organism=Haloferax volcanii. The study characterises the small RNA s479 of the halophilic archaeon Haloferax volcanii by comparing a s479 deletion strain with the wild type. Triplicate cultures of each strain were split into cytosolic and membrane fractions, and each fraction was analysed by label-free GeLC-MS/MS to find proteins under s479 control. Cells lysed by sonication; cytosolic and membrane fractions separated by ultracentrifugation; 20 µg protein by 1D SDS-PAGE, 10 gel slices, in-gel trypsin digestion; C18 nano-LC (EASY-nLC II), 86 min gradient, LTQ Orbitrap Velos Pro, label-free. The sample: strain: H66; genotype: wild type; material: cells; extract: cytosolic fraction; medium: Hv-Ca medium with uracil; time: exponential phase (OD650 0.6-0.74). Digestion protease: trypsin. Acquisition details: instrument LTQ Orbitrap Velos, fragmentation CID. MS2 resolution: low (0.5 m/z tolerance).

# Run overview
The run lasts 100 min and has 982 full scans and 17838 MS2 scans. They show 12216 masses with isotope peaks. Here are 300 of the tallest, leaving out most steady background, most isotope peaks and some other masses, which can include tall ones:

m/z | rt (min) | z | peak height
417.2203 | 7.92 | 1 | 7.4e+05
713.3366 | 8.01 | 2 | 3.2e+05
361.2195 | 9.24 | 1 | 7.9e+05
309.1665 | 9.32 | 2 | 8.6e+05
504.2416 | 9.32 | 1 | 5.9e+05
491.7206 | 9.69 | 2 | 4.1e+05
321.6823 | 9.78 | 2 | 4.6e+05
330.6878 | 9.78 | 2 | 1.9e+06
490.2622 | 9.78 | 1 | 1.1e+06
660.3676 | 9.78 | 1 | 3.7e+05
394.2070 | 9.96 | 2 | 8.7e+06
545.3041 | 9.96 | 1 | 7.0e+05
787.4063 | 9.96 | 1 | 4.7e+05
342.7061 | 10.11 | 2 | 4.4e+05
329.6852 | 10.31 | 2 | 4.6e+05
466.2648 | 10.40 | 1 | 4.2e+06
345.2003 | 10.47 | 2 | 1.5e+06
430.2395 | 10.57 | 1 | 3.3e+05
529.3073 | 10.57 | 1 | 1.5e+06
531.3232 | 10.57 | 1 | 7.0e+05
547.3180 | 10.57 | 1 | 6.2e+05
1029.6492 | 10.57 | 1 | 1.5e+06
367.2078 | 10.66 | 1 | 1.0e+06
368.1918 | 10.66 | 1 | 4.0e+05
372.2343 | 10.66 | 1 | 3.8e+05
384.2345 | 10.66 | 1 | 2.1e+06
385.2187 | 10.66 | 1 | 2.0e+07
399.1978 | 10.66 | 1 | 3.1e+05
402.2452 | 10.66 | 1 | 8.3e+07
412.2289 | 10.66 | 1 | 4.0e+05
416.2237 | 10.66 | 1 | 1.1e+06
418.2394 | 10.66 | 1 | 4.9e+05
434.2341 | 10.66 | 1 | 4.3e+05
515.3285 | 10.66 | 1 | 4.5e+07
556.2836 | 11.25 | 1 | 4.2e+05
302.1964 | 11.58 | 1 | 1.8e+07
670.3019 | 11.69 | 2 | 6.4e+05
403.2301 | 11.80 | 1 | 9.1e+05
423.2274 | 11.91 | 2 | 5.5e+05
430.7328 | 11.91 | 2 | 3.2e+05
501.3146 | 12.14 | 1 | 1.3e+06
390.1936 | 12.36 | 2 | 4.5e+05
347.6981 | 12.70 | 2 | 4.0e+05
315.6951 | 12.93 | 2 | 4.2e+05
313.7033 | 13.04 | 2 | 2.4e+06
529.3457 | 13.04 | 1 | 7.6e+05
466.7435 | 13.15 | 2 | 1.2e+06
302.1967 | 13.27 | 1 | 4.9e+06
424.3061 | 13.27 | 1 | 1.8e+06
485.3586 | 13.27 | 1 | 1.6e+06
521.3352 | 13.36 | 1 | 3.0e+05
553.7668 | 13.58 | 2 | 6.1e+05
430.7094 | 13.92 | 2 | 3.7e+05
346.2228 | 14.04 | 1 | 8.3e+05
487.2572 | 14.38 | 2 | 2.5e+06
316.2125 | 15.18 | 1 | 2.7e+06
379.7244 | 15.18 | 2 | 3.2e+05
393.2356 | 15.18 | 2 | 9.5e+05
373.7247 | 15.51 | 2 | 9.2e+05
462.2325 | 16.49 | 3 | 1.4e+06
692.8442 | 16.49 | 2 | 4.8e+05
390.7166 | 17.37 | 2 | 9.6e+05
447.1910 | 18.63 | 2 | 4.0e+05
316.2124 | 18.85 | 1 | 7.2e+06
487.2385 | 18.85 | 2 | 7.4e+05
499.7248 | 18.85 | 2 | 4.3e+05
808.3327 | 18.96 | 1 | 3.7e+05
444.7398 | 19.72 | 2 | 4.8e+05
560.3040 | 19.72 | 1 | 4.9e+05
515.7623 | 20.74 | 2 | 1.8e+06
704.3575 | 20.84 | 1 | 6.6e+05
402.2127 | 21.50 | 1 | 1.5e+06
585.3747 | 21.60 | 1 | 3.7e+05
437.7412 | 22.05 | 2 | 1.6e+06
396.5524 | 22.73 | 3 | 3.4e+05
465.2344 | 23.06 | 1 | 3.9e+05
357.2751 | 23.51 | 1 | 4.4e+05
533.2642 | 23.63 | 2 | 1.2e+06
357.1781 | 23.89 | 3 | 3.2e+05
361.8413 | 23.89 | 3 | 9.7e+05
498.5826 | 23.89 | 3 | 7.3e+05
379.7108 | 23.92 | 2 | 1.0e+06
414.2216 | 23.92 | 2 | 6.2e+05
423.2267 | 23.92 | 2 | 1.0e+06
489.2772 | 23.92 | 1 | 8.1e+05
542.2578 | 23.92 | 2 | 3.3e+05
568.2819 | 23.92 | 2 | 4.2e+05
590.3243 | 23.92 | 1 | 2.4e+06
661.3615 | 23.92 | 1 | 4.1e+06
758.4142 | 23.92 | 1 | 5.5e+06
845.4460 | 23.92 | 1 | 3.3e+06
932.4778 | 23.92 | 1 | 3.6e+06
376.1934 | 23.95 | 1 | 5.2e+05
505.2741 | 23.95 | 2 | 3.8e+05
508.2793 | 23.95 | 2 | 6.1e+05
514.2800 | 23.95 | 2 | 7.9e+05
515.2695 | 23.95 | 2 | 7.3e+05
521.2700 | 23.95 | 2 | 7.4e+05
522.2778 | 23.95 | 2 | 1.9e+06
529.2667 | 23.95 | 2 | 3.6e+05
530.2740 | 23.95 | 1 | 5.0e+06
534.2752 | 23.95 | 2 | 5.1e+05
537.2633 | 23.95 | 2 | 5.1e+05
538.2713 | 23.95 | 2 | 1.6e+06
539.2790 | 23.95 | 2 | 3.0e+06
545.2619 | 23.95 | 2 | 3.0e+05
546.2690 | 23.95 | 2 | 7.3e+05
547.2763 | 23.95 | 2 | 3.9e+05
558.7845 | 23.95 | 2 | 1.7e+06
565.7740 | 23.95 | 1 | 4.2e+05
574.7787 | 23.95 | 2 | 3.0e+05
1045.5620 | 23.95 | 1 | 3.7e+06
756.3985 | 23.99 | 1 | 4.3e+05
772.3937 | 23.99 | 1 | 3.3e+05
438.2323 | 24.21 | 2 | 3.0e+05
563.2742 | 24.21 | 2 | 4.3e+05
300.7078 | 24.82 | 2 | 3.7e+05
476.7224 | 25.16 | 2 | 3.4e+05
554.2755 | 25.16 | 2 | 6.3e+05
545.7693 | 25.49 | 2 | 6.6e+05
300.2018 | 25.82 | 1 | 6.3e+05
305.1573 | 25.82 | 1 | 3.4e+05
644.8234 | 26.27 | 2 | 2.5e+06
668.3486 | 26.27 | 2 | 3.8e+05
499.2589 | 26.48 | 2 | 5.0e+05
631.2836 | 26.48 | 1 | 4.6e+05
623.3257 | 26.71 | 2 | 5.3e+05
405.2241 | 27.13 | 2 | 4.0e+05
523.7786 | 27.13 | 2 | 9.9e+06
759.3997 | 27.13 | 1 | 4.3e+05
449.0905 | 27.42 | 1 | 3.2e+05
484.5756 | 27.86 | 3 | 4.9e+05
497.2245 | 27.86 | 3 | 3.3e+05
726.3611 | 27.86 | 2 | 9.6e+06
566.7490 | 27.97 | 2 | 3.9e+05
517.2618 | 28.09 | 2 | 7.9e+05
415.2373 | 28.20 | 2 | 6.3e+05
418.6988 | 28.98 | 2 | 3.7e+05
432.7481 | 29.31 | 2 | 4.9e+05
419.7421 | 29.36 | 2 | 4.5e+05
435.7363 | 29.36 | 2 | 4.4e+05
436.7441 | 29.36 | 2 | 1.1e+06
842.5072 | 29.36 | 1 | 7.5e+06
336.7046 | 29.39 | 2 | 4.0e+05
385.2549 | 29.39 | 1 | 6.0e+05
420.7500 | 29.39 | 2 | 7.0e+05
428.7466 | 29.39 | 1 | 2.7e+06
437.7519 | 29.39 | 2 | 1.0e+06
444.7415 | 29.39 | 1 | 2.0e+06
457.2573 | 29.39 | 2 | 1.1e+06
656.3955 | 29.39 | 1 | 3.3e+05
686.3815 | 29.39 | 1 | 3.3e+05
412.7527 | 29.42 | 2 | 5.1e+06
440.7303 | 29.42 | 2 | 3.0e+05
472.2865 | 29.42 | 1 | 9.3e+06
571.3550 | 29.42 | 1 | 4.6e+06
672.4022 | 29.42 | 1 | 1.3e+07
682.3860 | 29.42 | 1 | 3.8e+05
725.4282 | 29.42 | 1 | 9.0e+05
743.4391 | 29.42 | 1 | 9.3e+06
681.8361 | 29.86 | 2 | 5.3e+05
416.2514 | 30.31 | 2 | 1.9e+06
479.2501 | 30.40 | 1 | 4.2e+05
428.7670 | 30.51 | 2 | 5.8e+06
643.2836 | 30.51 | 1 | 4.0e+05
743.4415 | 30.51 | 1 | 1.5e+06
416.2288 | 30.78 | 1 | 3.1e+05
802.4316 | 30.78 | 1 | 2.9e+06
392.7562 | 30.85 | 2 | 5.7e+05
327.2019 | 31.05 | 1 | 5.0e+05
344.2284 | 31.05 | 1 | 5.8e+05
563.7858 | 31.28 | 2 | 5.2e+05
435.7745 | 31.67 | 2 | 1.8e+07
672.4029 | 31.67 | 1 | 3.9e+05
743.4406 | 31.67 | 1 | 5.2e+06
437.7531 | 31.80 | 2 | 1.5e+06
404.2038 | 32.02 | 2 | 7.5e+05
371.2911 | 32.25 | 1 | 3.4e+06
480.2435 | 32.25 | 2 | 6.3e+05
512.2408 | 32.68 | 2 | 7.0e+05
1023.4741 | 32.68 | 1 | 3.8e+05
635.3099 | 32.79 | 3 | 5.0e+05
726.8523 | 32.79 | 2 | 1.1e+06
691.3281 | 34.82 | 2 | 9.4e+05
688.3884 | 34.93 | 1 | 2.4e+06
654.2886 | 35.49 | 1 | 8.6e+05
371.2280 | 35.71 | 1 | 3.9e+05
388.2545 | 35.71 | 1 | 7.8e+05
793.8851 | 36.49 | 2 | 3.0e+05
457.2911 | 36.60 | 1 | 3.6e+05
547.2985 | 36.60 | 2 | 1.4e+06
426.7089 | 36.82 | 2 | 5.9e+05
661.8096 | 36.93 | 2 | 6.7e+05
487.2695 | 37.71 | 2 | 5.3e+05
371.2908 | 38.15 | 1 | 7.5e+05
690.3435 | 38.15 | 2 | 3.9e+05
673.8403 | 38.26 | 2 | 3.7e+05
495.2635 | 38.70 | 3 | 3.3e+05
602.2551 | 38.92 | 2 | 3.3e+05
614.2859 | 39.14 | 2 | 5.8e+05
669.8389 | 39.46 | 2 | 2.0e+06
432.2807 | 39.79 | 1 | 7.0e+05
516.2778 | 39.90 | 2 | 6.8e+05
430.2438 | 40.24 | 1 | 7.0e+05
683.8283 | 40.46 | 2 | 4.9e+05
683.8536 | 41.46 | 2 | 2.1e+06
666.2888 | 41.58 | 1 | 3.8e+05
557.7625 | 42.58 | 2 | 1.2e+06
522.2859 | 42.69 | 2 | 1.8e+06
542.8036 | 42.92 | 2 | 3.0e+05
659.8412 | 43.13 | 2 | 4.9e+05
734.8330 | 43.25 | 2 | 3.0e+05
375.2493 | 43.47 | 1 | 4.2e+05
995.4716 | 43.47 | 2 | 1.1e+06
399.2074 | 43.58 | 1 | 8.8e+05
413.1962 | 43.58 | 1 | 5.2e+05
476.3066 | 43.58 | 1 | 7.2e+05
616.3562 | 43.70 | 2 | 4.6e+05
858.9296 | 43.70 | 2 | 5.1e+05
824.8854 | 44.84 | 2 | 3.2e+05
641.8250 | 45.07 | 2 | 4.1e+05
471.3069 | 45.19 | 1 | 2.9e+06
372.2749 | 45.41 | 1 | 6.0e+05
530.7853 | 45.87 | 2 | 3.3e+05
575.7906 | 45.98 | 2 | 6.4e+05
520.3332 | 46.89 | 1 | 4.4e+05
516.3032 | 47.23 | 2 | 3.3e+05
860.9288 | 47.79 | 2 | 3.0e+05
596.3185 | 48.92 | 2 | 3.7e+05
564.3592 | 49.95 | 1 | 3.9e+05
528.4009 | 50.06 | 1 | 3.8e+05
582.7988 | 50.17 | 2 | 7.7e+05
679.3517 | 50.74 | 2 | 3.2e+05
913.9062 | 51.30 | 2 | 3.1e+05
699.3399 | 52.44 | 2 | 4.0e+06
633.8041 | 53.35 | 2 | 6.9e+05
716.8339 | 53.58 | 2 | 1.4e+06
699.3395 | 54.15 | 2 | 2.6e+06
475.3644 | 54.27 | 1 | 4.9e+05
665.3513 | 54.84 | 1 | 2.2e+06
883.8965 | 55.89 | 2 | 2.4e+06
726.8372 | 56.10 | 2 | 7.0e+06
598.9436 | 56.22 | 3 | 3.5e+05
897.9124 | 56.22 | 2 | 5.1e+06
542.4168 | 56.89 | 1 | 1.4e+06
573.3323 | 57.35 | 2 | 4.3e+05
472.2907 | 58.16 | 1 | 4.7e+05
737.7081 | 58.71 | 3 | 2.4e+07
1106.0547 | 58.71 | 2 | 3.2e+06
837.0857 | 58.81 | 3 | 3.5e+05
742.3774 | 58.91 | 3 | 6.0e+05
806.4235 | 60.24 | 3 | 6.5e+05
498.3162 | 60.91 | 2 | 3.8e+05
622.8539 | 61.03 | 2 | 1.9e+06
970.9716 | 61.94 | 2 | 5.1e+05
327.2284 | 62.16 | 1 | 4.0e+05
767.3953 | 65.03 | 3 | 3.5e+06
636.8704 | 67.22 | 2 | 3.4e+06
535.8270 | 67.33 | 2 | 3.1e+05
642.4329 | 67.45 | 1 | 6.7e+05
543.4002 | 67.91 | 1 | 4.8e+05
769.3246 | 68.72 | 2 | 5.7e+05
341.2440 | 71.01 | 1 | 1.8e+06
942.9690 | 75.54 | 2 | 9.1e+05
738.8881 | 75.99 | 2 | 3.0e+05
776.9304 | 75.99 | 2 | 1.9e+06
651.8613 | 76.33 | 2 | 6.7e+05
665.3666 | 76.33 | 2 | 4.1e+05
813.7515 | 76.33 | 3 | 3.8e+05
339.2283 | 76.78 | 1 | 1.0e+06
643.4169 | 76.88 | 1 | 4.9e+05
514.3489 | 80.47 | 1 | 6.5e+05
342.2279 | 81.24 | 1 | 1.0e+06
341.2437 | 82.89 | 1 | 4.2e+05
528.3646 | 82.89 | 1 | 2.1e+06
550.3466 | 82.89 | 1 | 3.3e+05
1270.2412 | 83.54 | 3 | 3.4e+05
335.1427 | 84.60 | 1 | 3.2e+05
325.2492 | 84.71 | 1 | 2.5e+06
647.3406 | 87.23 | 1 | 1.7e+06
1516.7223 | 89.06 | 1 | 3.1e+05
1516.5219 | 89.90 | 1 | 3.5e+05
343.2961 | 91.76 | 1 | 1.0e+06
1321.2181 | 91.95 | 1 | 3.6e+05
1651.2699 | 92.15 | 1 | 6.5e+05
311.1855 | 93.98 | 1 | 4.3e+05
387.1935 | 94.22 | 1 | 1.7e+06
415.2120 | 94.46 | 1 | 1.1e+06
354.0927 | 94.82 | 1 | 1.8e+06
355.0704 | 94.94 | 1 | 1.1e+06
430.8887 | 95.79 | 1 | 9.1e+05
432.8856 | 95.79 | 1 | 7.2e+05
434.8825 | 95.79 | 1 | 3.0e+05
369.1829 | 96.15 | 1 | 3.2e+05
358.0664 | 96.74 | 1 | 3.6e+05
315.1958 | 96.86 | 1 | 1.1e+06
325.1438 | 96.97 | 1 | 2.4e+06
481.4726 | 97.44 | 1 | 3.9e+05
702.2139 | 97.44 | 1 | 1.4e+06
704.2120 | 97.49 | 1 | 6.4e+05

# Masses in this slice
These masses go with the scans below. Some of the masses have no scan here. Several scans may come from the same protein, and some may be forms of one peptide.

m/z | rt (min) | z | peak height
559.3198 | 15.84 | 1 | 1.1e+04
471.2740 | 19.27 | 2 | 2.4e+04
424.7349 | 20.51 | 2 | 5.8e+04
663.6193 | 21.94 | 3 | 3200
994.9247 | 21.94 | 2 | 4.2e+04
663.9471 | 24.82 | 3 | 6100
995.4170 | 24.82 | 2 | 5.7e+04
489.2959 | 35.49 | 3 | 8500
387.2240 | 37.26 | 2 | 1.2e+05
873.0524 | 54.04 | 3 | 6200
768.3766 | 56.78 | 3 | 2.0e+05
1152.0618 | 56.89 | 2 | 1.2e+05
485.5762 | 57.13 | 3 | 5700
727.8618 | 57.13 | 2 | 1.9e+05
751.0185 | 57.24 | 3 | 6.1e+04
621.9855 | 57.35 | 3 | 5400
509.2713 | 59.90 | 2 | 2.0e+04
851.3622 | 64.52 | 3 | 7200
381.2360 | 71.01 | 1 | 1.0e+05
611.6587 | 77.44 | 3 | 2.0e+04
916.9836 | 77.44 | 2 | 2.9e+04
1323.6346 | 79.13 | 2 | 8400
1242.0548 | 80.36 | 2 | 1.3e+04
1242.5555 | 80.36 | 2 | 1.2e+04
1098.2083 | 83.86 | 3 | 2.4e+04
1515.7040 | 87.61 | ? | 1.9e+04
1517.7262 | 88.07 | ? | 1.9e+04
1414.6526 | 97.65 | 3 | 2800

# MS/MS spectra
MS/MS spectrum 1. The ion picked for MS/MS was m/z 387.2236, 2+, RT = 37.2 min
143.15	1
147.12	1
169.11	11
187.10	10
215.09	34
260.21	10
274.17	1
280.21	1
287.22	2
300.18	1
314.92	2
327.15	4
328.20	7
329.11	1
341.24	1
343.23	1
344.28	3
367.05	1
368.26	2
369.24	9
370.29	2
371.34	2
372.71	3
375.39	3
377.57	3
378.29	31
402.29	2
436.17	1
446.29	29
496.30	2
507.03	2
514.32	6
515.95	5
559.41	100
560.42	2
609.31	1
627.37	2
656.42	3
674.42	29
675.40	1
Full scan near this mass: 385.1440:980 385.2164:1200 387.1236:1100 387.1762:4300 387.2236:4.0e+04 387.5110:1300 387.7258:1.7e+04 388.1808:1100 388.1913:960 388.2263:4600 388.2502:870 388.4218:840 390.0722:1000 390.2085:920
Possible sequences:
1. VDLGELK (99%)
From: Alpha/beta hydrolase (JK351_09475, A0A8T5CB81)
Marked peaks:
a2: 187.10
b2: 215.09
y2: 260.21
b3: 328.20
b4-NH3: 368.26
precursor-H2O 2+: 378.29
y4: 446.29
b5: 514.32
y5: 559.41
y5 isotope: 560.42
b6: 627.37
y6-H2O: 656.42
y6: 674.42
y6 isotope: 675.40

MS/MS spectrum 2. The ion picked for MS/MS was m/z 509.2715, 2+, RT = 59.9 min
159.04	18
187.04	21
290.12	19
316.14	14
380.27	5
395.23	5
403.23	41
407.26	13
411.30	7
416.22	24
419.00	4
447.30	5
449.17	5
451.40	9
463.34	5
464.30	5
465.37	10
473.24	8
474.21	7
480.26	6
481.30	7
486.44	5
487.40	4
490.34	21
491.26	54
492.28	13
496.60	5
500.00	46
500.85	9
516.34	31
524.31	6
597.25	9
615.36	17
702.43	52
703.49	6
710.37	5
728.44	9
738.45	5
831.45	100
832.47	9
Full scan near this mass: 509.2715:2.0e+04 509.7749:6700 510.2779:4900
Possible sequences:
1. SVEWLLDR (99%)
From: Alpha/beta hydrolase (JK351_09475, A0A8T5CB81)
Marked peaks:
b2: 187.04
y2: 290.12
b3: 316.14
y3: 403.23
y6-H2O 2+: 407.26
y6 2+: 416.22
precursor-H2O 2+: 500.00
y4: 516.34
b5-H2O: 597.25
b5: 615.36
y5: 702.43
y5 isotope: 703.49
b6-H2O: 710.37
b6: 728.44
y6: 831.45
y6 isotope: 832.47

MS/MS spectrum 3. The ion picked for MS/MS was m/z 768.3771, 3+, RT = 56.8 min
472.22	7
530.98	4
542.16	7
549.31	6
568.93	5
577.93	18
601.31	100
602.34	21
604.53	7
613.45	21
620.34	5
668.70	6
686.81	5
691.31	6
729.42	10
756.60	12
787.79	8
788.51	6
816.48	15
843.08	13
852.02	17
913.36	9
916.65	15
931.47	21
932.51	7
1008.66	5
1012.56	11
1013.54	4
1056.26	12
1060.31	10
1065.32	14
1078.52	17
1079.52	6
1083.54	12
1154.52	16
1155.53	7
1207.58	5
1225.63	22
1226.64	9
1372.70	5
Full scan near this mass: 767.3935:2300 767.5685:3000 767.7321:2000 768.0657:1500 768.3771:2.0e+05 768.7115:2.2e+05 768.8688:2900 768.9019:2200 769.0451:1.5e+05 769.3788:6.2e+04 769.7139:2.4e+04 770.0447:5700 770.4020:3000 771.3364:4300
Possible sequences:
1. IATDAPQSEVAAAFDSQPESIR (99%)
From: Protein-export membrane protein SecF (secF, D4GTK4)
Marked peaks:
b5: 472.22
b11 2+: 542.16
b12-H2O 2+: 568.93
b12 2+: 577.93
y5: 601.31
y5 isotope: 602.34
b13-H2O 2+: 604.53
b13 2+: 613.45
y6: 729.42
b16 2+: 787.79
y7: 816.48
b17-H2O 2+: 843.08
b17 2+: 852.02
b9: 913.36
y17 2+: 916.65
y8: 931.47
y8 isotope: 932.51
b20 2+: 1008.66
b10: 1012.56
b10 isotope: 1013.54
b21-H2O 2+: 1056.26
y20 2+: 1060.31
b21 2+: 1065.32
y9: 1078.52
y9 isotope: 1079.52
b11: 1083.54
b12: 1154.52
b12 isotope: 1155.53
b13-H2O: 1207.58
b13: 1225.63
b13 isotope: 1226.64
b14: 1372.70

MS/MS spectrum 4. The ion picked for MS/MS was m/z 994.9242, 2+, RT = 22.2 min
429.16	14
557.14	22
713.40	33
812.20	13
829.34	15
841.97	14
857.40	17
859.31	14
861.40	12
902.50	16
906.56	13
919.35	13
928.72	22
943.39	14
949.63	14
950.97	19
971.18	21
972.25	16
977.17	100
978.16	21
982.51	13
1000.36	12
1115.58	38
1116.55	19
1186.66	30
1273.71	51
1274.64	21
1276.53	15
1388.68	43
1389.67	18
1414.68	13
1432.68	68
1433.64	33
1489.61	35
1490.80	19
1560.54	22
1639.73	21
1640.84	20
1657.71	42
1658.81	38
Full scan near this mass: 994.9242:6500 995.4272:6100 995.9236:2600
Possible sequences:
1. ANGADATDSADGTERPQPTD (99%)
From: Alpha/beta hydrolase (JK351_09475, A0A8T5CB81)
Marked peaks:
b5: 429.16
y5: 557.14
y6: 713.40
b17 2+ or y16-H2O 2+: 829.34
b10-NH3: 857.40
y18 2+: 902.50
b19 2+: 928.72
y8: 943.39
y9-H2O: 982.51
y9: 1000.36
y10: 1115.58
y10 isotope: 1116.55
y11: 1186.66
y12: 1273.71
y12 isotope: 1274.64
b14: 1276.53
y13: 1388.68
y13 isotope: 1389.67
b15-H2O: 1414.68
b15: 1432.68
b15 isotope: 1433.64
y14: 1489.61
y14 isotope: 1490.80
y15: 1560.54
b17-H2O: 1639.73
b17-H2O isotope: 1640.84
b17: 1657.71
b17 isotope: 1658.81

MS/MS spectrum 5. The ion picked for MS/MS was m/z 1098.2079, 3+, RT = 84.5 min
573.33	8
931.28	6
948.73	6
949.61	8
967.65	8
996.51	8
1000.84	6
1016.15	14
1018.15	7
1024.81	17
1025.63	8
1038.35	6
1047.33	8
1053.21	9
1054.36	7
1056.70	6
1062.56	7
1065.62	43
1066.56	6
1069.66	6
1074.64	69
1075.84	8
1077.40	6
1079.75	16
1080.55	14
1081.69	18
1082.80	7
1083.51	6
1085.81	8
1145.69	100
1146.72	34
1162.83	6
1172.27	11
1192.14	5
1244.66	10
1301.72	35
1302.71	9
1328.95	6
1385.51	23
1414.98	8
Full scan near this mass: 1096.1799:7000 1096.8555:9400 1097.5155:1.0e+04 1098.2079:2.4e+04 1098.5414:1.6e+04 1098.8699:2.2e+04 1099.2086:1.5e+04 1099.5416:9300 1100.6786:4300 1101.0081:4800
Possible sequences:
1. GRDADDEGSAAEDVFLTELGVPVLQAITTM(+15.99)R (60%)
From: Cobaltochelatase subunit CobN (cobN, A0A8T5CIJ4), if the peptide is right
Marked peaks:
y10 2+: 573.33
y8: 949.61
b19 2+: 996.51
b20-H2O 2+: 1016.15
b20 2+: 1024.81
b21-H2O 2+: 1065.62
b21 2+: 1074.64
y10: 1145.69
y10 isotope: 1146.72
y11: 1244.66
y12: 1301.72
y12 isotope: 1302.71
b26 2+: 1328.95
b27 2+: 1385.51
y13: 1414.98

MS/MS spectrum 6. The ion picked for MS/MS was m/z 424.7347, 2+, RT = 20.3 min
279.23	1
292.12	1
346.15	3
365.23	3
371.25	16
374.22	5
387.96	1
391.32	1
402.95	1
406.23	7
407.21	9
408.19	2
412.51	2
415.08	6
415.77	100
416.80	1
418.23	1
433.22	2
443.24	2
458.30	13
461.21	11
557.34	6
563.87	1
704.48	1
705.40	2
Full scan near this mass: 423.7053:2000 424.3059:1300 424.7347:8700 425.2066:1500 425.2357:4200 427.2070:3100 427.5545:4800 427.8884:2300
Possible sequences:
1. QYVSPVR (95%)
From: Alpha/beta hydrolase (JK351_09475, A0A8T5CB81)
Marked peaks:
y3: 371.25
b3-NH3: 374.22
precursor-H2O 2+: 415.77
y4: 458.30
b4-NH3: 461.21

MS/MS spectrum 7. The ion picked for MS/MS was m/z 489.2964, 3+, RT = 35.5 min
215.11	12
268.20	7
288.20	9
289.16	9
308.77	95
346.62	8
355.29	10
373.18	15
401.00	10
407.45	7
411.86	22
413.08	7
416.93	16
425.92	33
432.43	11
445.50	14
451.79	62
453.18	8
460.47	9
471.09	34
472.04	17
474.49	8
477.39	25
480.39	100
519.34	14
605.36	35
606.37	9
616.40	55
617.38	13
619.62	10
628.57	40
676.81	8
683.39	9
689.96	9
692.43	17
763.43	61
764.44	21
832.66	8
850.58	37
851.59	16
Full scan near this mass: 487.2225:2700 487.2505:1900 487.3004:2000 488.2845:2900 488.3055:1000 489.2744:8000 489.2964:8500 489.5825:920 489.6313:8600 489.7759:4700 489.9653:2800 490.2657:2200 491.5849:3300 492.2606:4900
Possible sequences:
1. LPTTKPIVPSGISR (90%)
From: Alpha/beta hydrolase (JK351_09475, A0A8T5CB81)
Marked peaks:
y6 2+: 308.77
b8-H2O 2+: 416.93
b8 2+: 425.92
y4: 432.43
y13 3+: 451.79
b9 2+: 474.49
y5: 519.34
y6: 616.40
y6 isotope: 617.38
y12-H2O 2+: 619.62
y12 2+: 628.57
y13 2+: 676.81
b8-H2O: 832.66
b8: 850.58
b8 isotope: 851.59

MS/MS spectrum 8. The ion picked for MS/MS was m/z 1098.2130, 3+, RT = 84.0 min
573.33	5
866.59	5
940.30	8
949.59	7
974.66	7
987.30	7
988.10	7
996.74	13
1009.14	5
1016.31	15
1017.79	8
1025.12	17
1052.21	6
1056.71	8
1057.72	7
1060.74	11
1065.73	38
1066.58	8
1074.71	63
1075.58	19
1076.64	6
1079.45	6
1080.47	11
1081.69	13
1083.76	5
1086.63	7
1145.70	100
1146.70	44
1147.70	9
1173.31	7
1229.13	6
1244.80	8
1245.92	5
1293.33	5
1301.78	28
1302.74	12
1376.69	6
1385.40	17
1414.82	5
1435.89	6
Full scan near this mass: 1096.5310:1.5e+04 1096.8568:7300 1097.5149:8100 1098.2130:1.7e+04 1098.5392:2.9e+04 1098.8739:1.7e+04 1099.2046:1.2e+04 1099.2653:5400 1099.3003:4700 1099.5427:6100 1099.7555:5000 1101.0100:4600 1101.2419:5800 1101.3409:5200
Possible sequences:
1. GRDADDEGSAAEDVFLTELGVPVLQAITTM(+15.99)R (90%)
From: Cobaltochelatase subunit CobN (cobN, A0A8T5CIJ4)
Marked peaks:
y10 2+: 573.33
b17-H2O 2+: 866.59
y8: 949.59
b19 2+: 996.74
b20-H2O 2+: 1016.31
b20 2+: 1025.12
b21-H2O 2+: 1065.73
b21 2+: 1074.71
y10: 1145.70
y10 isotope: 1146.70
b24 2+: 1229.13
y11: 1244.80
y11 isotope: 1245.92
b25 2+: 1293.33
y12: 1301.78
y12 isotope: 1302.74
b27 2+: 1385.40
y13: 1414.82
b28 2+: 1435.89

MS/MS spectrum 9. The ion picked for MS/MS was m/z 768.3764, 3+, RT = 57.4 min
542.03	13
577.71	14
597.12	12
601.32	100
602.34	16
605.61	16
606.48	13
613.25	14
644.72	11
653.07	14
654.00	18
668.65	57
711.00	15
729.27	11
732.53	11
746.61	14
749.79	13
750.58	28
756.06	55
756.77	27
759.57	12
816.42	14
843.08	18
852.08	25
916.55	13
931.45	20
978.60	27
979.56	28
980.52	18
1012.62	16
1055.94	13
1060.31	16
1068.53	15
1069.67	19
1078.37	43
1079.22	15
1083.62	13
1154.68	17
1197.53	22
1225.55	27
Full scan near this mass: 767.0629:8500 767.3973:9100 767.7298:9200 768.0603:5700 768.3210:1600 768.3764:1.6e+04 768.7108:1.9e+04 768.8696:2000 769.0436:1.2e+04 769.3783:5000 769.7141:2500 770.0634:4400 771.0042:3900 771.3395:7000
The same precursor as scan 3. Recurring here: that scan's b13 2+, b17 2+, y5, y6, y7, y8, y9 and y17 2+.
Possible sequences:
1. IATDAPQSEVAAAFDSQPESIR (90%)
From: Protein-export membrane protein SecF (secF, D4GTK4)
Marked peaks:
b12 2+: 577.71
y5: 601.32
y5 isotope: 602.34
b13 2+: 613.25
y6: 729.27
y7: 816.42
b17-H2O 2+: 843.08
b17 2+: 852.08
y17 2+: 916.55
y8: 931.45
b10: 1012.62
y9: 1078.37
y9 isotope: 1079.22
b11: 1083.62
b12: 1154.68
b13: 1225.55

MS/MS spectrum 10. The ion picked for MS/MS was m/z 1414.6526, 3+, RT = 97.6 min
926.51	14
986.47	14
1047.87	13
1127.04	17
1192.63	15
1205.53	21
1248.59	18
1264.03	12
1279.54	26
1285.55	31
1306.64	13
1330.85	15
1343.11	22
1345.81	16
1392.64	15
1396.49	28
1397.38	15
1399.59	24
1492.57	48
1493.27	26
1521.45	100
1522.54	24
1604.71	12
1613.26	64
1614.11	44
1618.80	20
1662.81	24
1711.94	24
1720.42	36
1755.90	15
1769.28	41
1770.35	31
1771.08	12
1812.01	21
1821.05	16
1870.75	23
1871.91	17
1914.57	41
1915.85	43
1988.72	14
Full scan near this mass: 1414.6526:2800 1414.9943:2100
Possible sequences:
1. GAGDLSTTVDVALGWDATTGVVSDTLWEHLADAYAFDEDR as its M+2 isotope (60%)
From: Cobaltochelatase subunit CobN (cobN, A0A8T5CIJ4), if the peptide is right
Marked peaks:
y8: 986.47
y19 2+: 1127.04
y21 2+: 1205.53
y11: 1285.55
y25 2+: 1399.59
y26 2+: 1492.57
b32-H2O 2+: 1618.80
y32 2+: 1769.28
y34 2+ or b20-H2O: 1870.75

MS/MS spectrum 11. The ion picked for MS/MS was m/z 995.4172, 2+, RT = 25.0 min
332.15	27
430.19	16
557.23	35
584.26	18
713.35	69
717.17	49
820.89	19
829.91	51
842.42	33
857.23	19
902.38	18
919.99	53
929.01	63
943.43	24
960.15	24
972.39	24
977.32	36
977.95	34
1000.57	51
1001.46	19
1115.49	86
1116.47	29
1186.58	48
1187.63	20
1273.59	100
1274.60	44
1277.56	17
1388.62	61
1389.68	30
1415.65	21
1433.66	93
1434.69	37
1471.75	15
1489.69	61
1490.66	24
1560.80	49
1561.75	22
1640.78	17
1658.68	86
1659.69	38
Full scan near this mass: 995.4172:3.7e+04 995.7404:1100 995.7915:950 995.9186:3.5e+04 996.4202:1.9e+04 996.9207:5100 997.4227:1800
Relative to scan 4, the neutral mass is about 0.99 Da heavier. Recurring here: scan 4's y9, y10, y11, y12, y13, y14, y15 and y18 2+.
Possible sequences:
1. AN(+0.98)GADATDSADGTERPQPTD (95%)
From: Alpha/beta hydrolase (JK351_09475, A0A8T5CB81)
Marked peaks:
y3: 332.15
b5: 430.19
y5: 557.23
b7-H2O: 584.26
y6: 713.35
b8: 717.17
b17-H2O 2+: 820.89
y7: 842.42
b10-H2O: 857.23
y18 2+: 902.38
b19 2+: 929.01
y8: 943.43
y19 2+: 960.15
b11-H2O: 972.39
y9: 1000.57
y9 isotope: 1001.46
y10: 1115.49
y10 isotope: 1116.47
y11: 1186.58
y11 isotope: 1187.63
y12: 1273.59
y12 isotope: 1274.60
b14: 1277.56
y13: 1388.62
y13 isotope: 1389.68
b15-H2O: 1415.65
b15: 1433.66
b15 isotope: 1434.69
y14-H2O: 1471.75
y14: 1489.69
y14 isotope: 1490.66
y15: 1560.80
y15 isotope: 1561.75
b17-H2O: 1640.78
b17: 1658.68
b17 isotope: 1659.69

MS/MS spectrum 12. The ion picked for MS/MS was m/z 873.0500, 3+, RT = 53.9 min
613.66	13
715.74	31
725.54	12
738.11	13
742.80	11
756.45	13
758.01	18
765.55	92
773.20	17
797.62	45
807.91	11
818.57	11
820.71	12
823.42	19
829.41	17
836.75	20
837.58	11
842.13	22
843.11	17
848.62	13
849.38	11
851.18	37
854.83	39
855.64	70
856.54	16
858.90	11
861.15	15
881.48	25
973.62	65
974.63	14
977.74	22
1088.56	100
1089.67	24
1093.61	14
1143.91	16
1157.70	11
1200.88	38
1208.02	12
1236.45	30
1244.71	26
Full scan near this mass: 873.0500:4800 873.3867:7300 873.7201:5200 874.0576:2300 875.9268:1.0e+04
Possible sequences:
1. HVEEDAAEFESEGVDPDEAETLAK (90%)
From: Cobaltochelatase subunit CobN (cobN, A0A8T5CIJ4)
Marked peaks:
b13 2+: 715.74
b14-H2O 2+: 756.45
b14 2+: 765.55
b8: 881.48
y9: 973.62
y9 isotope: 974.63
y10: 1088.56
y10 isotope: 1089.67
b20 2+: 1093.61
b21 2+: 1143.91
b10: 1157.70
b22 2+: 1200.88
b23 2+: 1236.45
y12: 1244.71

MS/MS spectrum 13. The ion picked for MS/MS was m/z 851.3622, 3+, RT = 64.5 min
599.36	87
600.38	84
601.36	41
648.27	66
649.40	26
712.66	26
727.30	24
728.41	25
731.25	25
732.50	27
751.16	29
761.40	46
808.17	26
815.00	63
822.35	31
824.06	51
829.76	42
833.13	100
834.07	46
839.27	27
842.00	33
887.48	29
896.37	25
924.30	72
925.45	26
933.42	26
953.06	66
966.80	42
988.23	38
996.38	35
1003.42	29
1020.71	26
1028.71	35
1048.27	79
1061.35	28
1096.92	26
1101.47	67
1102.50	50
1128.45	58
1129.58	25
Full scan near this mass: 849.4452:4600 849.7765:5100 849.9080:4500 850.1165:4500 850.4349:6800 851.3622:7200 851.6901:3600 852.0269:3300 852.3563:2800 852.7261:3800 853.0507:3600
Possible sequences:
1. M(+15.99)RDEPGTYDDDLGM(+15.99)YLSEAADR (90%)
From: Cobaltochelatase subunit CobN (cobN, A0A8T5CIJ4)
Marked peaks:
y6: 648.27
y6 isotope: 649.40
b12 2+: 712.66
y13-H2O 2+: 727.30
b13-H2O 2+: 732.50
y7: 761.40
b14 2+: 815.00
b15-H2O 2+: 887.48
b15 2+: 896.37
y8: 924.30
y8 isotope: 925.45
b16 2+: 953.06
b17 2+: 996.38
y18 2+: 1003.42
b18 2+: 1061.35
b19 2+: 1096.92
y10: 1128.45
y10 isotope: 1129.58

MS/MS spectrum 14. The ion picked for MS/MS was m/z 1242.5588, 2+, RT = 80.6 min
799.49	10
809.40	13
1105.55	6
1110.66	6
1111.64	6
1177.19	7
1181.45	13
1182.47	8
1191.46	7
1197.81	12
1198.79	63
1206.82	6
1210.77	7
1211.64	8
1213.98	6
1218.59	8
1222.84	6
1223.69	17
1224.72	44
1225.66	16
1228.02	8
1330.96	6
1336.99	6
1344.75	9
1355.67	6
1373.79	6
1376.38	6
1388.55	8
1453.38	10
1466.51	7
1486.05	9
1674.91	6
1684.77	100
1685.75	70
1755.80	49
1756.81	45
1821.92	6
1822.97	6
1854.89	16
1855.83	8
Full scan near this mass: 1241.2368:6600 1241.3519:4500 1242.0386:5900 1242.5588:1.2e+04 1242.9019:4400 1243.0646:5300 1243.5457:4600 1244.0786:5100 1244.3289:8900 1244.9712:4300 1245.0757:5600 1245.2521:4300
Possible sequences:
1. DLSVDVVAPDQYADWFADADDR as its M+1 isotope (90%)
From: Cobaltochelatase subunit CobN (cobN, A0A8T5CIJ4)
Marked peaks:
b8: 799.49
y7: 809.40
y9: 1110.66
a11: 1111.64
y10: 1181.45
y10 isotope: 1182.47
y11: 1344.75
b13-H2O: 1355.67
b13: 1373.79
b15: 1674.91
y14: 1684.77
y14 isotope: 1685.75
y15: 1755.80
y15 isotope: 1756.81
b16: 1821.92
b16 isotope: 1822.97
y16: 1854.89
y16 isotope: 1855.83

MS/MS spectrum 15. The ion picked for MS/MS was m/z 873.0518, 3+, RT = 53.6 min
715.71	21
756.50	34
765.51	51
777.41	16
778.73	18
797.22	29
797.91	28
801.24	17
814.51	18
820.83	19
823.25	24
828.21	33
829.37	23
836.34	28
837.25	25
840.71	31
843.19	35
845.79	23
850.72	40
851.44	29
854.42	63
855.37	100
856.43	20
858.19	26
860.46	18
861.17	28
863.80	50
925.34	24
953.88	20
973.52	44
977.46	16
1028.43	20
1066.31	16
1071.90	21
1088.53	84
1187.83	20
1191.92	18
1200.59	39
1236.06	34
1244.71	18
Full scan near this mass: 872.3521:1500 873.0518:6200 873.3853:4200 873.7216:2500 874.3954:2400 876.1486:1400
Same precursor as scan 12 and at about the same time. The peaks in common include that scan's b13 2+, b14 2+, b22 2+, b23 2+, y9 and y10.
Possible sequences:
1. HVEEDAAEFESEGVDPDEAETLAK (90%)
From: Cobaltochelatase subunit CobN (cobN, A0A8T5CIJ4)
Marked peaks:
b13 2+: 715.71
b14-H2O 2+: 756.50
b14 2+: 765.51
b15 2+: 823.25
y9: 973.52
b9: 1028.43
y10: 1088.53
b22 2+: 1200.59
b23 2+: 1236.06
y12 or b11: 1244.71

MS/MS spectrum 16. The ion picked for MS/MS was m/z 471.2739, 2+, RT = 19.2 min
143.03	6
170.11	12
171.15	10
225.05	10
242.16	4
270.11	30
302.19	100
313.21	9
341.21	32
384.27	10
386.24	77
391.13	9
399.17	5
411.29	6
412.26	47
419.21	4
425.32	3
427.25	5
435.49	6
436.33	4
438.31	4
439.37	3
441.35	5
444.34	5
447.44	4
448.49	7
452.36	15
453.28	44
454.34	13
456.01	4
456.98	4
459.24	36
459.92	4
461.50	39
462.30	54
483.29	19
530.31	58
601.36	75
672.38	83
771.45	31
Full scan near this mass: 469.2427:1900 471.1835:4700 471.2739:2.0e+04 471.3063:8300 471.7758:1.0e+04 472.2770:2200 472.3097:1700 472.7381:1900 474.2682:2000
Possible sequences:
1. GIVAAAPAGSK (99%)
From: MFS transporter (JK351_06190, A0A8T5C9W5)
Marked peaks:
a2: 143.03
b2: 171.15
a3: 242.16
b3: 270.11
a4: 313.21
b4: 341.21
a5: 384.27
y9 2+: 386.24
b5: 412.26
y5-H2O: 441.35
y5: 459.24
precursor-H2O 2+: 462.30
b6: 483.29
y6: 530.31
y7: 601.36
y8: 672.38
y9: 771.45

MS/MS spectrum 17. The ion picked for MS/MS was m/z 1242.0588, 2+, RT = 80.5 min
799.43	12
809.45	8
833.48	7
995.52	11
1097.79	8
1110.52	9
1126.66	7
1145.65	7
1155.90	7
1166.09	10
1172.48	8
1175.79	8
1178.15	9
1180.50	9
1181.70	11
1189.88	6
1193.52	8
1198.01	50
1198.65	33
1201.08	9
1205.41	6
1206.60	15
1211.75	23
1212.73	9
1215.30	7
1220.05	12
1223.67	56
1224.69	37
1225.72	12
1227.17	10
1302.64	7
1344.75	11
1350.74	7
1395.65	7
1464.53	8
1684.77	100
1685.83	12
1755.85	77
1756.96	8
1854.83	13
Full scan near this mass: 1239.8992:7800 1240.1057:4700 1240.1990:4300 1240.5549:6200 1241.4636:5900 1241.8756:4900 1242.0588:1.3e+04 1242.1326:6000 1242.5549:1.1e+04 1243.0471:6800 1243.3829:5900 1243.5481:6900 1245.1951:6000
Possible sequences:
1. DLSVDVVAPDQYADWFADADDR (90%)
From: Cobaltochelatase subunit CobN (cobN, A0A8T5CIJ4)
Marked peaks:
b8: 799.43
y7: 809.45
y8: 995.52
y9: 1110.52
y21-H2O 2+: 1175.79
y10: 1181.70
b12: 1302.64
y11: 1344.75
y14: 1684.77
y14 isotope: 1685.83
y15: 1755.85
y15 isotope: 1756.96
y16: 1854.83

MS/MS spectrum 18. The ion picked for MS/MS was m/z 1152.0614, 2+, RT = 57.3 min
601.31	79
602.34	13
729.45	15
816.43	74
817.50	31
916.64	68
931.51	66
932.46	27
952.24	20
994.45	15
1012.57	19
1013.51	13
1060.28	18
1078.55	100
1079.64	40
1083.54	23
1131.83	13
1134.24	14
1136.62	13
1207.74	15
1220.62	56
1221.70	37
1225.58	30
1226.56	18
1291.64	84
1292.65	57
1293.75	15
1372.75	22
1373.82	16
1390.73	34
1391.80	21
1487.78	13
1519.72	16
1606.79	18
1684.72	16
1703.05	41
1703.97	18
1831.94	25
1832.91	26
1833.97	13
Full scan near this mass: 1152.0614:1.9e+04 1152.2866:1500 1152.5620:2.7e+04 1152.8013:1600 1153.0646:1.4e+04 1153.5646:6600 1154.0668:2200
Same neutral mass as scan 9, in a different charge state and at about the same time. The peaks in common include scan 9's b11, b13, y5, y6, y7, y8, y9 and y17 2+.
Possible sequences:
1. IATDAPQSEVAAAFDSQPESIR (99%)
From: Protein-export membrane protein SecF (secF, D4GTK4)
Marked peaks:
y5: 601.31
y5 isotope: 602.34
y6: 729.45
y7: 816.43
y7 isotope: 817.50
y17 2+: 916.64
y8: 931.51
y8 isotope: 932.46
y18 2+: 952.24
b10-H2O: 994.45
b10: 1012.57
b10 isotope: 1013.51
y20 2+: 1060.28
y9: 1078.55
y9 isotope: 1079.64
b11: 1083.54
b12-H2O: 1136.62
b13-H2O: 1207.74
y11: 1220.62
y11 isotope: 1221.70
b13: 1225.58
b13 isotope: 1226.56
y12: 1291.64
y12 isotope: 1292.65
b14: 1372.75
b14 isotope: 1373.82
y13: 1390.73
y13 isotope: 1391.80
b15: 1487.78
y14: 1519.72
y15: 1606.79
b17-H2O: 1684.72
y17: 1831.94
y17 isotope: 1832.91

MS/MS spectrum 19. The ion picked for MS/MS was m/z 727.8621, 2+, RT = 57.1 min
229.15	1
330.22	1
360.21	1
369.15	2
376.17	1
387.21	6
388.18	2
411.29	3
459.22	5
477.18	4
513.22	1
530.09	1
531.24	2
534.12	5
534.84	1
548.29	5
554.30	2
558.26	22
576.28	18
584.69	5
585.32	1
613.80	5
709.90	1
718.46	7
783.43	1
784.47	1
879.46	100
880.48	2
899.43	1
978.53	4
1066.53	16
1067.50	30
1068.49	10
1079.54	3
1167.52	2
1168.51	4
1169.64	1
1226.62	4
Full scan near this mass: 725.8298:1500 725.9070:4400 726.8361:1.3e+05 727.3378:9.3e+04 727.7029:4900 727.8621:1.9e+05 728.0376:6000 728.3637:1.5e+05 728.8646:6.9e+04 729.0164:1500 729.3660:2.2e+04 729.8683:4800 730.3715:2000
Possible sequences:
1. VEFTVPEVDYTR (90%)
From: Protein-export membrane protein SecF (secF, D4GTK4)
Marked peaks:
b2: 229.15
b3: 376.17
b4-H2O: 459.22
b4: 477.18
a5: 548.29
y4: 554.30
b5-H2O: 558.26
b5: 576.28
y10 2+: 613.80
y7: 879.46
y7 isotope: 880.48
y8: 978.53
y9: 1079.54
y10: 1226.62

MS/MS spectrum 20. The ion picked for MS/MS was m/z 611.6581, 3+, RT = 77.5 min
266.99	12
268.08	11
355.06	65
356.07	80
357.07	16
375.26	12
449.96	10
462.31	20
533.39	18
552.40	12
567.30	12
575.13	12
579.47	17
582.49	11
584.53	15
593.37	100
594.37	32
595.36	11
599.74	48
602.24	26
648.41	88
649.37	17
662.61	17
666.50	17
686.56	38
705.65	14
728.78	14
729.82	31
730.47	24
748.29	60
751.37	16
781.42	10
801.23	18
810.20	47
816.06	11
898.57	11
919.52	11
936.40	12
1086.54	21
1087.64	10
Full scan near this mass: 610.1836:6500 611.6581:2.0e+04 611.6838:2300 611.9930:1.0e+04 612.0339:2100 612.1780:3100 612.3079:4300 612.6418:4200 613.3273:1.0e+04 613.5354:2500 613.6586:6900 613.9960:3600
Possible sequences:
1. TLSTVLDALDGVDASSLR (99%)
From: Alpha/beta hydrolase (JK351_09475, A0A8T5CB81)
Marked peaks:
y3: 375.26
y4: 462.31
y5: 533.39
y11 2+: 552.40
b12-H2O 2+: 584.53
b12 2+: 593.37
y6: 648.41
y6 isotope: 649.37
y13 2+: 666.50
b14 2+: 686.56
b15 2+: 729.82
b7: 730.47
y16 2+: 810.20
y9: 919.52
b11 or y11-NH3: 1086.54

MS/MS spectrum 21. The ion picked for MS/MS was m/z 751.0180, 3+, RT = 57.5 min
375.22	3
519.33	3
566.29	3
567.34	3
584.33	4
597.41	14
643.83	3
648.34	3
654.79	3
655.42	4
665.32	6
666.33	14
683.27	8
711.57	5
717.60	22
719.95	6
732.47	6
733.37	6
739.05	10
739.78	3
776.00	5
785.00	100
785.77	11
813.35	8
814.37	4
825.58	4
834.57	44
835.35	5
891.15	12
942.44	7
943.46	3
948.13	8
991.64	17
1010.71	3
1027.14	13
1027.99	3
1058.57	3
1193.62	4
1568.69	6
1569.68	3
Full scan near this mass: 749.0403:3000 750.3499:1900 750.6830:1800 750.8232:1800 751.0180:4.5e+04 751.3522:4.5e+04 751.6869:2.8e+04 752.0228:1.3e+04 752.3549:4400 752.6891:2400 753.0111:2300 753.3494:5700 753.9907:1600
Possible sequences:
1. TPASNLVPYDGGHEFFASEGR (99%)
From: Alpha/beta hydrolase (JK351_09475, A0A8T5CB81)
Marked peaks:
y5: 519.33
b6-H2O: 566.29
b6: 584.33
y11 2+: 597.41
y6-H2O: 648.34
y12 2+: 654.79
b7-H2O: 665.32
y6: 666.33
b7: 683.27
y20 3+: 717.60
b14 2+: 719.95
y14-H2O 2+: 776.00
y14 2+: 785.00
y7: 813.35
y7 isotope: 814.37
y15 2+: 834.57
y16 2+: 891.15
y8: 942.44
y17 2+: 948.13
y18 2+: 991.64
b19 2+: 1010.71
y19 2+: 1027.14
b10: 1058.57
y11: 1193.62
y14: 1568.69
y14 isotope: 1569.68

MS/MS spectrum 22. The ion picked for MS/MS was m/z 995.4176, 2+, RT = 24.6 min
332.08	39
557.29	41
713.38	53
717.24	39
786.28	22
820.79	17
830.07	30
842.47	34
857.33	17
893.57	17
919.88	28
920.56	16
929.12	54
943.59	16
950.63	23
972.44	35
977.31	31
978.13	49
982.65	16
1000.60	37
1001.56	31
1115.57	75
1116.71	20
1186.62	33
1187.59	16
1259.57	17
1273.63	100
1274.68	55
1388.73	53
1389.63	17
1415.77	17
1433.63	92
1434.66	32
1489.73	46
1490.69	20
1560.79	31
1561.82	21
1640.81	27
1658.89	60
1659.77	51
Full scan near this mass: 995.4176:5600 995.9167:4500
The same precursor as scan 11 and at about the same time. Shared peaks include that scan's y8, y9, y10, y11, y12, y13, y14 and y15.
Possible sequences:
1. AN(+0.98)GADATDSADGTERPQPTD (90%)
From: Alpha/beta hydrolase (JK351_09475, A0A8T5CB81)
Marked peaks:
y3: 332.08
y5: 557.29
y6: 713.38
b8: 717.24
b9-H2O: 786.28
y7: 842.47
b10-H2O: 857.33
y18-H2O 2+: 893.57
b19 2+: 929.12
y8: 943.59
b11-H2O: 972.44
y9: 1000.60
y10: 1115.57
y10 isotope: 1116.71
y11: 1186.62
y11 isotope: 1187.59
b14-H2O: 1259.57
y12: 1273.63
y12 isotope: 1274.68
y13: 1388.73
y13 isotope: 1389.63
b15-H2O: 1415.77
b15: 1433.63
b15 isotope: 1434.66
y14: 1489.73
y14 isotope: 1490.69
y15: 1560.79
y15 isotope: 1561.82
b17-H2O: 1640.81
b17: 1658.89
b17 isotope: 1659.77

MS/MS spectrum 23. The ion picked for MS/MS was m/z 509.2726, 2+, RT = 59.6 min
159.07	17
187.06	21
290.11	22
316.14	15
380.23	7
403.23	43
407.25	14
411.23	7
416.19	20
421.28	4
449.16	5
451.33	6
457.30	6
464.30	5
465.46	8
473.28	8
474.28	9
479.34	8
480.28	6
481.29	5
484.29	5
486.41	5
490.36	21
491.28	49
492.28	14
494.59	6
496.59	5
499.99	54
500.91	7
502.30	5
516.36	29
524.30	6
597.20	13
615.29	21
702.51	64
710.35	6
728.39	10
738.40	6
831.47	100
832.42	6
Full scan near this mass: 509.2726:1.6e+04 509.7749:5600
Same precursor as scan 2 and at about the same time. Shared peaks include scan 2's b5, b6, y2, y3, y4, y5, y6 and y6 2+.
Possible sequences:
1. SVEWLLDR (99%)
From: Alpha/beta hydrolase (JK351_09475, A0A8T5CB81)
Marked peaks:
b2: 187.06
y2: 290.11
b3: 316.14
y3: 403.23
y6-H2O 2+: 407.25
y6 2+: 416.19
a4: 474.28
b4-H2O: 484.29
precursor-H2O 2+: 499.99
b4: 502.30
y4: 516.36
b5-H2O: 597.20
b5: 615.29
y5: 702.51
b6-H2O: 710.35
b6: 728.39
y6: 831.47
y6 isotope: 832.42

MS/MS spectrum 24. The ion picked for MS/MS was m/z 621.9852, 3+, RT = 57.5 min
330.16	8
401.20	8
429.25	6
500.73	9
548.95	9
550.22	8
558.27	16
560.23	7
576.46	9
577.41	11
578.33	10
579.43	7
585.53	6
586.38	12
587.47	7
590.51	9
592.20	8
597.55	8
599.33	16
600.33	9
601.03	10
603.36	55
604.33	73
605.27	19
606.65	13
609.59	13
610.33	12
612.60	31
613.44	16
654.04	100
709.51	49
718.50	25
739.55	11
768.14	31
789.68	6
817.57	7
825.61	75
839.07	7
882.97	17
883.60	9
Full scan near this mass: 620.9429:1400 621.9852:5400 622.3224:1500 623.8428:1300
Possible sequences:
1. VDDVEPIPLDDLDRPR (99%)
From: Cobaltochelatase subunit CobN (cobN, A0A8T5CIJ4)
Marked peaks:
b3: 330.16
a4: 401.20
b4: 429.25
y8 2+: 500.73
y9 2+: 548.95
b5: 558.27
y11 2+: 654.04
y12 2+: 718.50
y13 2+: 768.14
y14 2+: 825.61
y15 2+: 882.97

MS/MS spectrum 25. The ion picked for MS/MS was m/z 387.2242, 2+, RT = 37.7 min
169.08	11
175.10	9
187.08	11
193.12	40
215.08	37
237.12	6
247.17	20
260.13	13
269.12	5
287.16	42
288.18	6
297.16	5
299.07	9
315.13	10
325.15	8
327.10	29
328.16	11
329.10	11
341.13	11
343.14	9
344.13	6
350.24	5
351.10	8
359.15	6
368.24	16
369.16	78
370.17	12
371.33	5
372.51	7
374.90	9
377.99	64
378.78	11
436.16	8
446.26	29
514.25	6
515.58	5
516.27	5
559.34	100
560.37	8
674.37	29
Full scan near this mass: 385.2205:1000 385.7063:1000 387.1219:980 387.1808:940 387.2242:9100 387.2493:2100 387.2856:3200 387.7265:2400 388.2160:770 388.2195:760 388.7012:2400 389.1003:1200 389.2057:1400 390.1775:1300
Same precursor as scan 1 and at about the same time. The peaks in common include scan 1's b2, b3, b5, y2, y4, y5 and y6.
Possible sequences:
1. VDLGELK (98%)
From: Alpha/beta hydrolase (JK351_09475, A0A8T5CB81)
Marked peaks:
a2: 187.08
b2: 215.08
y2: 260.13
b3: 328.16
precursor-H2O 2+: 377.99
y4: 446.26
b5: 514.25
y5: 559.34
y5 isotope: 560.37
y6: 674.37

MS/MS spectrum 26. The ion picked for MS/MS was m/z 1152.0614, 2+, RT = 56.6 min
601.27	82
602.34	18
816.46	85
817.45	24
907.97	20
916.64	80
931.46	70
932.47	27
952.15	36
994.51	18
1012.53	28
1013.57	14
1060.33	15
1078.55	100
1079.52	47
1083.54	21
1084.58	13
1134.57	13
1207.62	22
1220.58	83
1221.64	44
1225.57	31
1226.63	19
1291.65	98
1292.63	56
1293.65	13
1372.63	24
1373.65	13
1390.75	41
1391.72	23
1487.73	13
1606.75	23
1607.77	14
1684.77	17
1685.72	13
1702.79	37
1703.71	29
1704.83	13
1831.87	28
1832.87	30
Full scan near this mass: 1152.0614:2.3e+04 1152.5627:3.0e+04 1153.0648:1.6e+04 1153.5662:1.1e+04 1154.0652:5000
Same precursor as scan 18. Shared peaks include scan 18's y11, y12, y13, y15, y17, y17 2+, y18 2+ and y20 2+.
Possible sequences:
1. IATDAPQSEVAAAFDSQPESIR (99%)
From: Protein-export membrane protein SecF (secF, D4GTK4)
Marked peaks:
y5: 601.27
y5 isotope: 602.34
y7: 816.46
y7 isotope: 817.45
y17 2+: 916.64
y8: 931.46
y8 isotope: 932.47
y18 2+: 952.15
b10-H2O: 994.51
b10: 1012.53
b10 isotope: 1013.57
y20 2+: 1060.33
y9: 1078.55
y9 isotope: 1079.52
b11: 1083.54
b11 isotope: 1084.58
b13-H2O: 1207.62
y11: 1220.58
y11 isotope: 1221.64
b13: 1225.57
b13 isotope: 1226.63
y12: 1291.65
y12 isotope: 1292.63
b14: 1372.63
y13: 1390.75
y13 isotope: 1391.72
b15: 1487.73
y15: 1606.75
y15 isotope: 1607.77
b17-H2O: 1684.77
b17: 1702.79
b17 isotope: 1703.71
y17: 1831.87
y17 isotope: 1832.87

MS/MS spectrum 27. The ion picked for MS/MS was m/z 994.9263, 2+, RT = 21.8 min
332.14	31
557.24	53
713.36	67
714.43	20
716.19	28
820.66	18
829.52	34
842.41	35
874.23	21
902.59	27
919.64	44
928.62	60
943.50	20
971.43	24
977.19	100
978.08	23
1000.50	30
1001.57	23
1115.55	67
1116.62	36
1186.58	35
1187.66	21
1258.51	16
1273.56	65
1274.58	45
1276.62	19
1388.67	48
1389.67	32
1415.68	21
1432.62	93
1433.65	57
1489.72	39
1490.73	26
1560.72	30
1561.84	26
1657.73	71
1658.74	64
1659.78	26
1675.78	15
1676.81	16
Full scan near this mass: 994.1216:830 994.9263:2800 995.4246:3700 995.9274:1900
Same precursor as scan 4 and at about the same time. The peaks in common include that scan's y9, y10, y11, y12, y13, y14, y15 and y18 2+.
Possible sequences:
1. ANGADATDSADGTERPQPTD (99%)
From: Alpha/beta hydrolase (JK351_09475, A0A8T5CB81)
Marked peaks:
y3: 332.14
y5: 557.24
y6: 713.36
y6 isotope: 714.43
b8: 716.19
b17 2+ or y16-H2O 2+: 829.52
y7: 842.41
b10 or y17 2+: 874.23
y18 2+: 902.59
b19 2+: 928.62
y8: 943.50
b11-H2O: 971.43
y9: 1000.50
y9 isotope: 1001.57
y10: 1115.55
y10 isotope: 1116.62
y11: 1186.58
y11 isotope: 1187.66
b14-H2O: 1258.51
y12: 1273.56
y12 isotope: 1274.58
b14: 1276.62
y13: 1388.67
y13 isotope: 1389.67
b15-NH3: 1415.68
b15: 1432.62
b15 isotope: 1433.65
y14: 1489.72
y14 isotope: 1490.73
y15: 1560.72
y15 isotope: 1561.84
b17: 1657.73
b17 isotope: 1658.74
y16: 1675.78
y16 isotope: 1676.81

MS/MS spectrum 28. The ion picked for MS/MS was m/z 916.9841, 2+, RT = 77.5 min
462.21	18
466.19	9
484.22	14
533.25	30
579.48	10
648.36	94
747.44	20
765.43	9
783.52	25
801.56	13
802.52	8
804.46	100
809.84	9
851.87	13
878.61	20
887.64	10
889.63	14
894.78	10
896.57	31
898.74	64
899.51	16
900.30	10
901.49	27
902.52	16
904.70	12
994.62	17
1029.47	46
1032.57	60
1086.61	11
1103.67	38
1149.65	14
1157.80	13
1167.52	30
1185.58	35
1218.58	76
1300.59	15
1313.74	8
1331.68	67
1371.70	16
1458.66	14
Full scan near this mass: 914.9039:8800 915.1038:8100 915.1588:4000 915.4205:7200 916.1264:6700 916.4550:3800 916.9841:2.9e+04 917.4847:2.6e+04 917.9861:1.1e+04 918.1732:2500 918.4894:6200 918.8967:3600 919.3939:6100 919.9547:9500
Same neutral mass as scan 20, in a different charge state and at about the same time. Recurring here: scan 20's y4, y5, y6 and y16 2+.
Possible sequences:
1. TLSTVLDALDGVDASSLR (99%)
From: Alpha/beta hydrolase (JK351_09475, A0A8T5CB81)
Marked peaks:
y4: 462.21
b5-H2O: 484.22
y5: 533.25
y6: 648.36
y7: 747.44
b8-H2O: 783.52
b8: 801.56
b8 isotope: 802.52
y8: 804.46
y16 2+: 809.84
b9-H2O: 896.57
y9-H2O: 901.49
y9-H2O isotope: 902.52
b10: 1029.47
y10: 1032.57
b11: 1086.61
y11: 1103.67
b12-H2O: 1167.52
b12: 1185.58
y12: 1218.58
b13: 1300.59
y13-H2O: 1313.74
y13: 1331.68
b14: 1371.70
b15: 1458.66

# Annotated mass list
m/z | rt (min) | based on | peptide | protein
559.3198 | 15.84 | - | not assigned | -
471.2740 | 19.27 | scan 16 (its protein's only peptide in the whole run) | GIVAAAPAGSK | MFS transporter (A0A8T5C9W5) (rests on one peptide)
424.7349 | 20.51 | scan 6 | QYVSPVR | Alpha/beta hydrolase (A0A8T5CB81)
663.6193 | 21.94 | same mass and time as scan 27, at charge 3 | ANGADATDSADGTERPQPTD | Alpha/beta hydrolase (A0A8T5CB81)
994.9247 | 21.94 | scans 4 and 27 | ANGADATDSADGTERPQPTD | Alpha/beta hydrolase (A0A8T5CB81)
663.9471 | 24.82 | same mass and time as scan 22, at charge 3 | AN(+0.98)GADATDSADGTERPQPTD | Alpha/beta hydrolase (A0A8T5CB81)
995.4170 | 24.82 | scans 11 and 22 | AN(+0.98)GADATDSADGTERPQPTD | Alpha/beta hydrolase (A0A8T5CB81)
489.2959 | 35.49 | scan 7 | LPTTKPIVPSGISR | Alpha/beta hydrolase (A0A8T5CB81)
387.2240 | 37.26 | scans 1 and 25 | VDLGELK | Alpha/beta hydrolase (A0A8T5CB81)
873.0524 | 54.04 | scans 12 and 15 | HVEEDAAEFESEGVDPDEAETLAK | cobN
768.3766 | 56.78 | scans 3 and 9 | IATDAPQSEVAAAFDSQPESIR | secF
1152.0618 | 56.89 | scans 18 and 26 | IATDAPQSEVAAAFDSQPESIR | secF
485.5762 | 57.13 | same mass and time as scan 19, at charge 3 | VEFTVPEVDYTR | secF
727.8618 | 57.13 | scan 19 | VEFTVPEVDYTR | secF
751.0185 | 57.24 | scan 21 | TPASNLVPYDGGHEFFASEGR | Alpha/beta hydrolase (A0A8T5CB81)
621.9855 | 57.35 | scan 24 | VDDVEPIPLDDLDRPR | cobN
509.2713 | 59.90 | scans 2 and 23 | SVEWLLDR | Alpha/beta hydrolase (A0A8T5CB81)
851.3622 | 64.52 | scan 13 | M(+15.99)RDEPGTYDDDLGM(+15.99)YLSEAADR | cobN
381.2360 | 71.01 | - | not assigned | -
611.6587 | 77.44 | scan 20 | TLSTVLDALDGVDASSLR | Alpha/beta hydrolase (A0A8T5CB81)
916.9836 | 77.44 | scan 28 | TLSTVLDALDGVDASSLR | Alpha/beta hydrolase (A0A8T5CB81)
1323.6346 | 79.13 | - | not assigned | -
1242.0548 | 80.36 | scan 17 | DLSVDVVAPDQYADWFADADDR | cobN
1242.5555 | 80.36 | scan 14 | DLSVDVVAPDQYADWFADADDR as its M+1 isotope | cobN
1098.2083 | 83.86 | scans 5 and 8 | GRDADDEGSAAEDVFLTELGVPVLQAITTM(+15.99)R | cobN
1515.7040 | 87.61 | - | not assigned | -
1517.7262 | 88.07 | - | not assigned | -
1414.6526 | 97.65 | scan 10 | GAGDLSTTVDVALGWDATTGVVSDTLWEHLADAYAFDEDR as its M+2 isotope (uncertain) | cobN, if the peptide is right

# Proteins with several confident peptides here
- Scans 1, 2, 4, 6, 7, 11, 20, 21, 22, 23, 25, 27 and 28: 7 peptides of Alpha/beta hydrolase (JK351_09475, A0A8T5CB81). These scans cover residues 28-35, 58-64, 119-139, 193-213 and 216-253 of its 253 residues.
- Scans 3, 9, 18, 19 and 26: 2 peptides of Protein-export membrane protein SecF (secF, D4GTK4). These scans cover residues 2-13 and 59-80 of its 287 residues.
- Scans 8, 12, 13, 14, 15, 17 and 24: 5 peptides of Cobaltochelatase subunit CobN (cobN, A0A8T5CIJ4). These scans cover residues 255-285, 441-462, 743-764, 952-967 and 1011-1034 of its 1284 residues. Scans 5 and 10 may belong here too.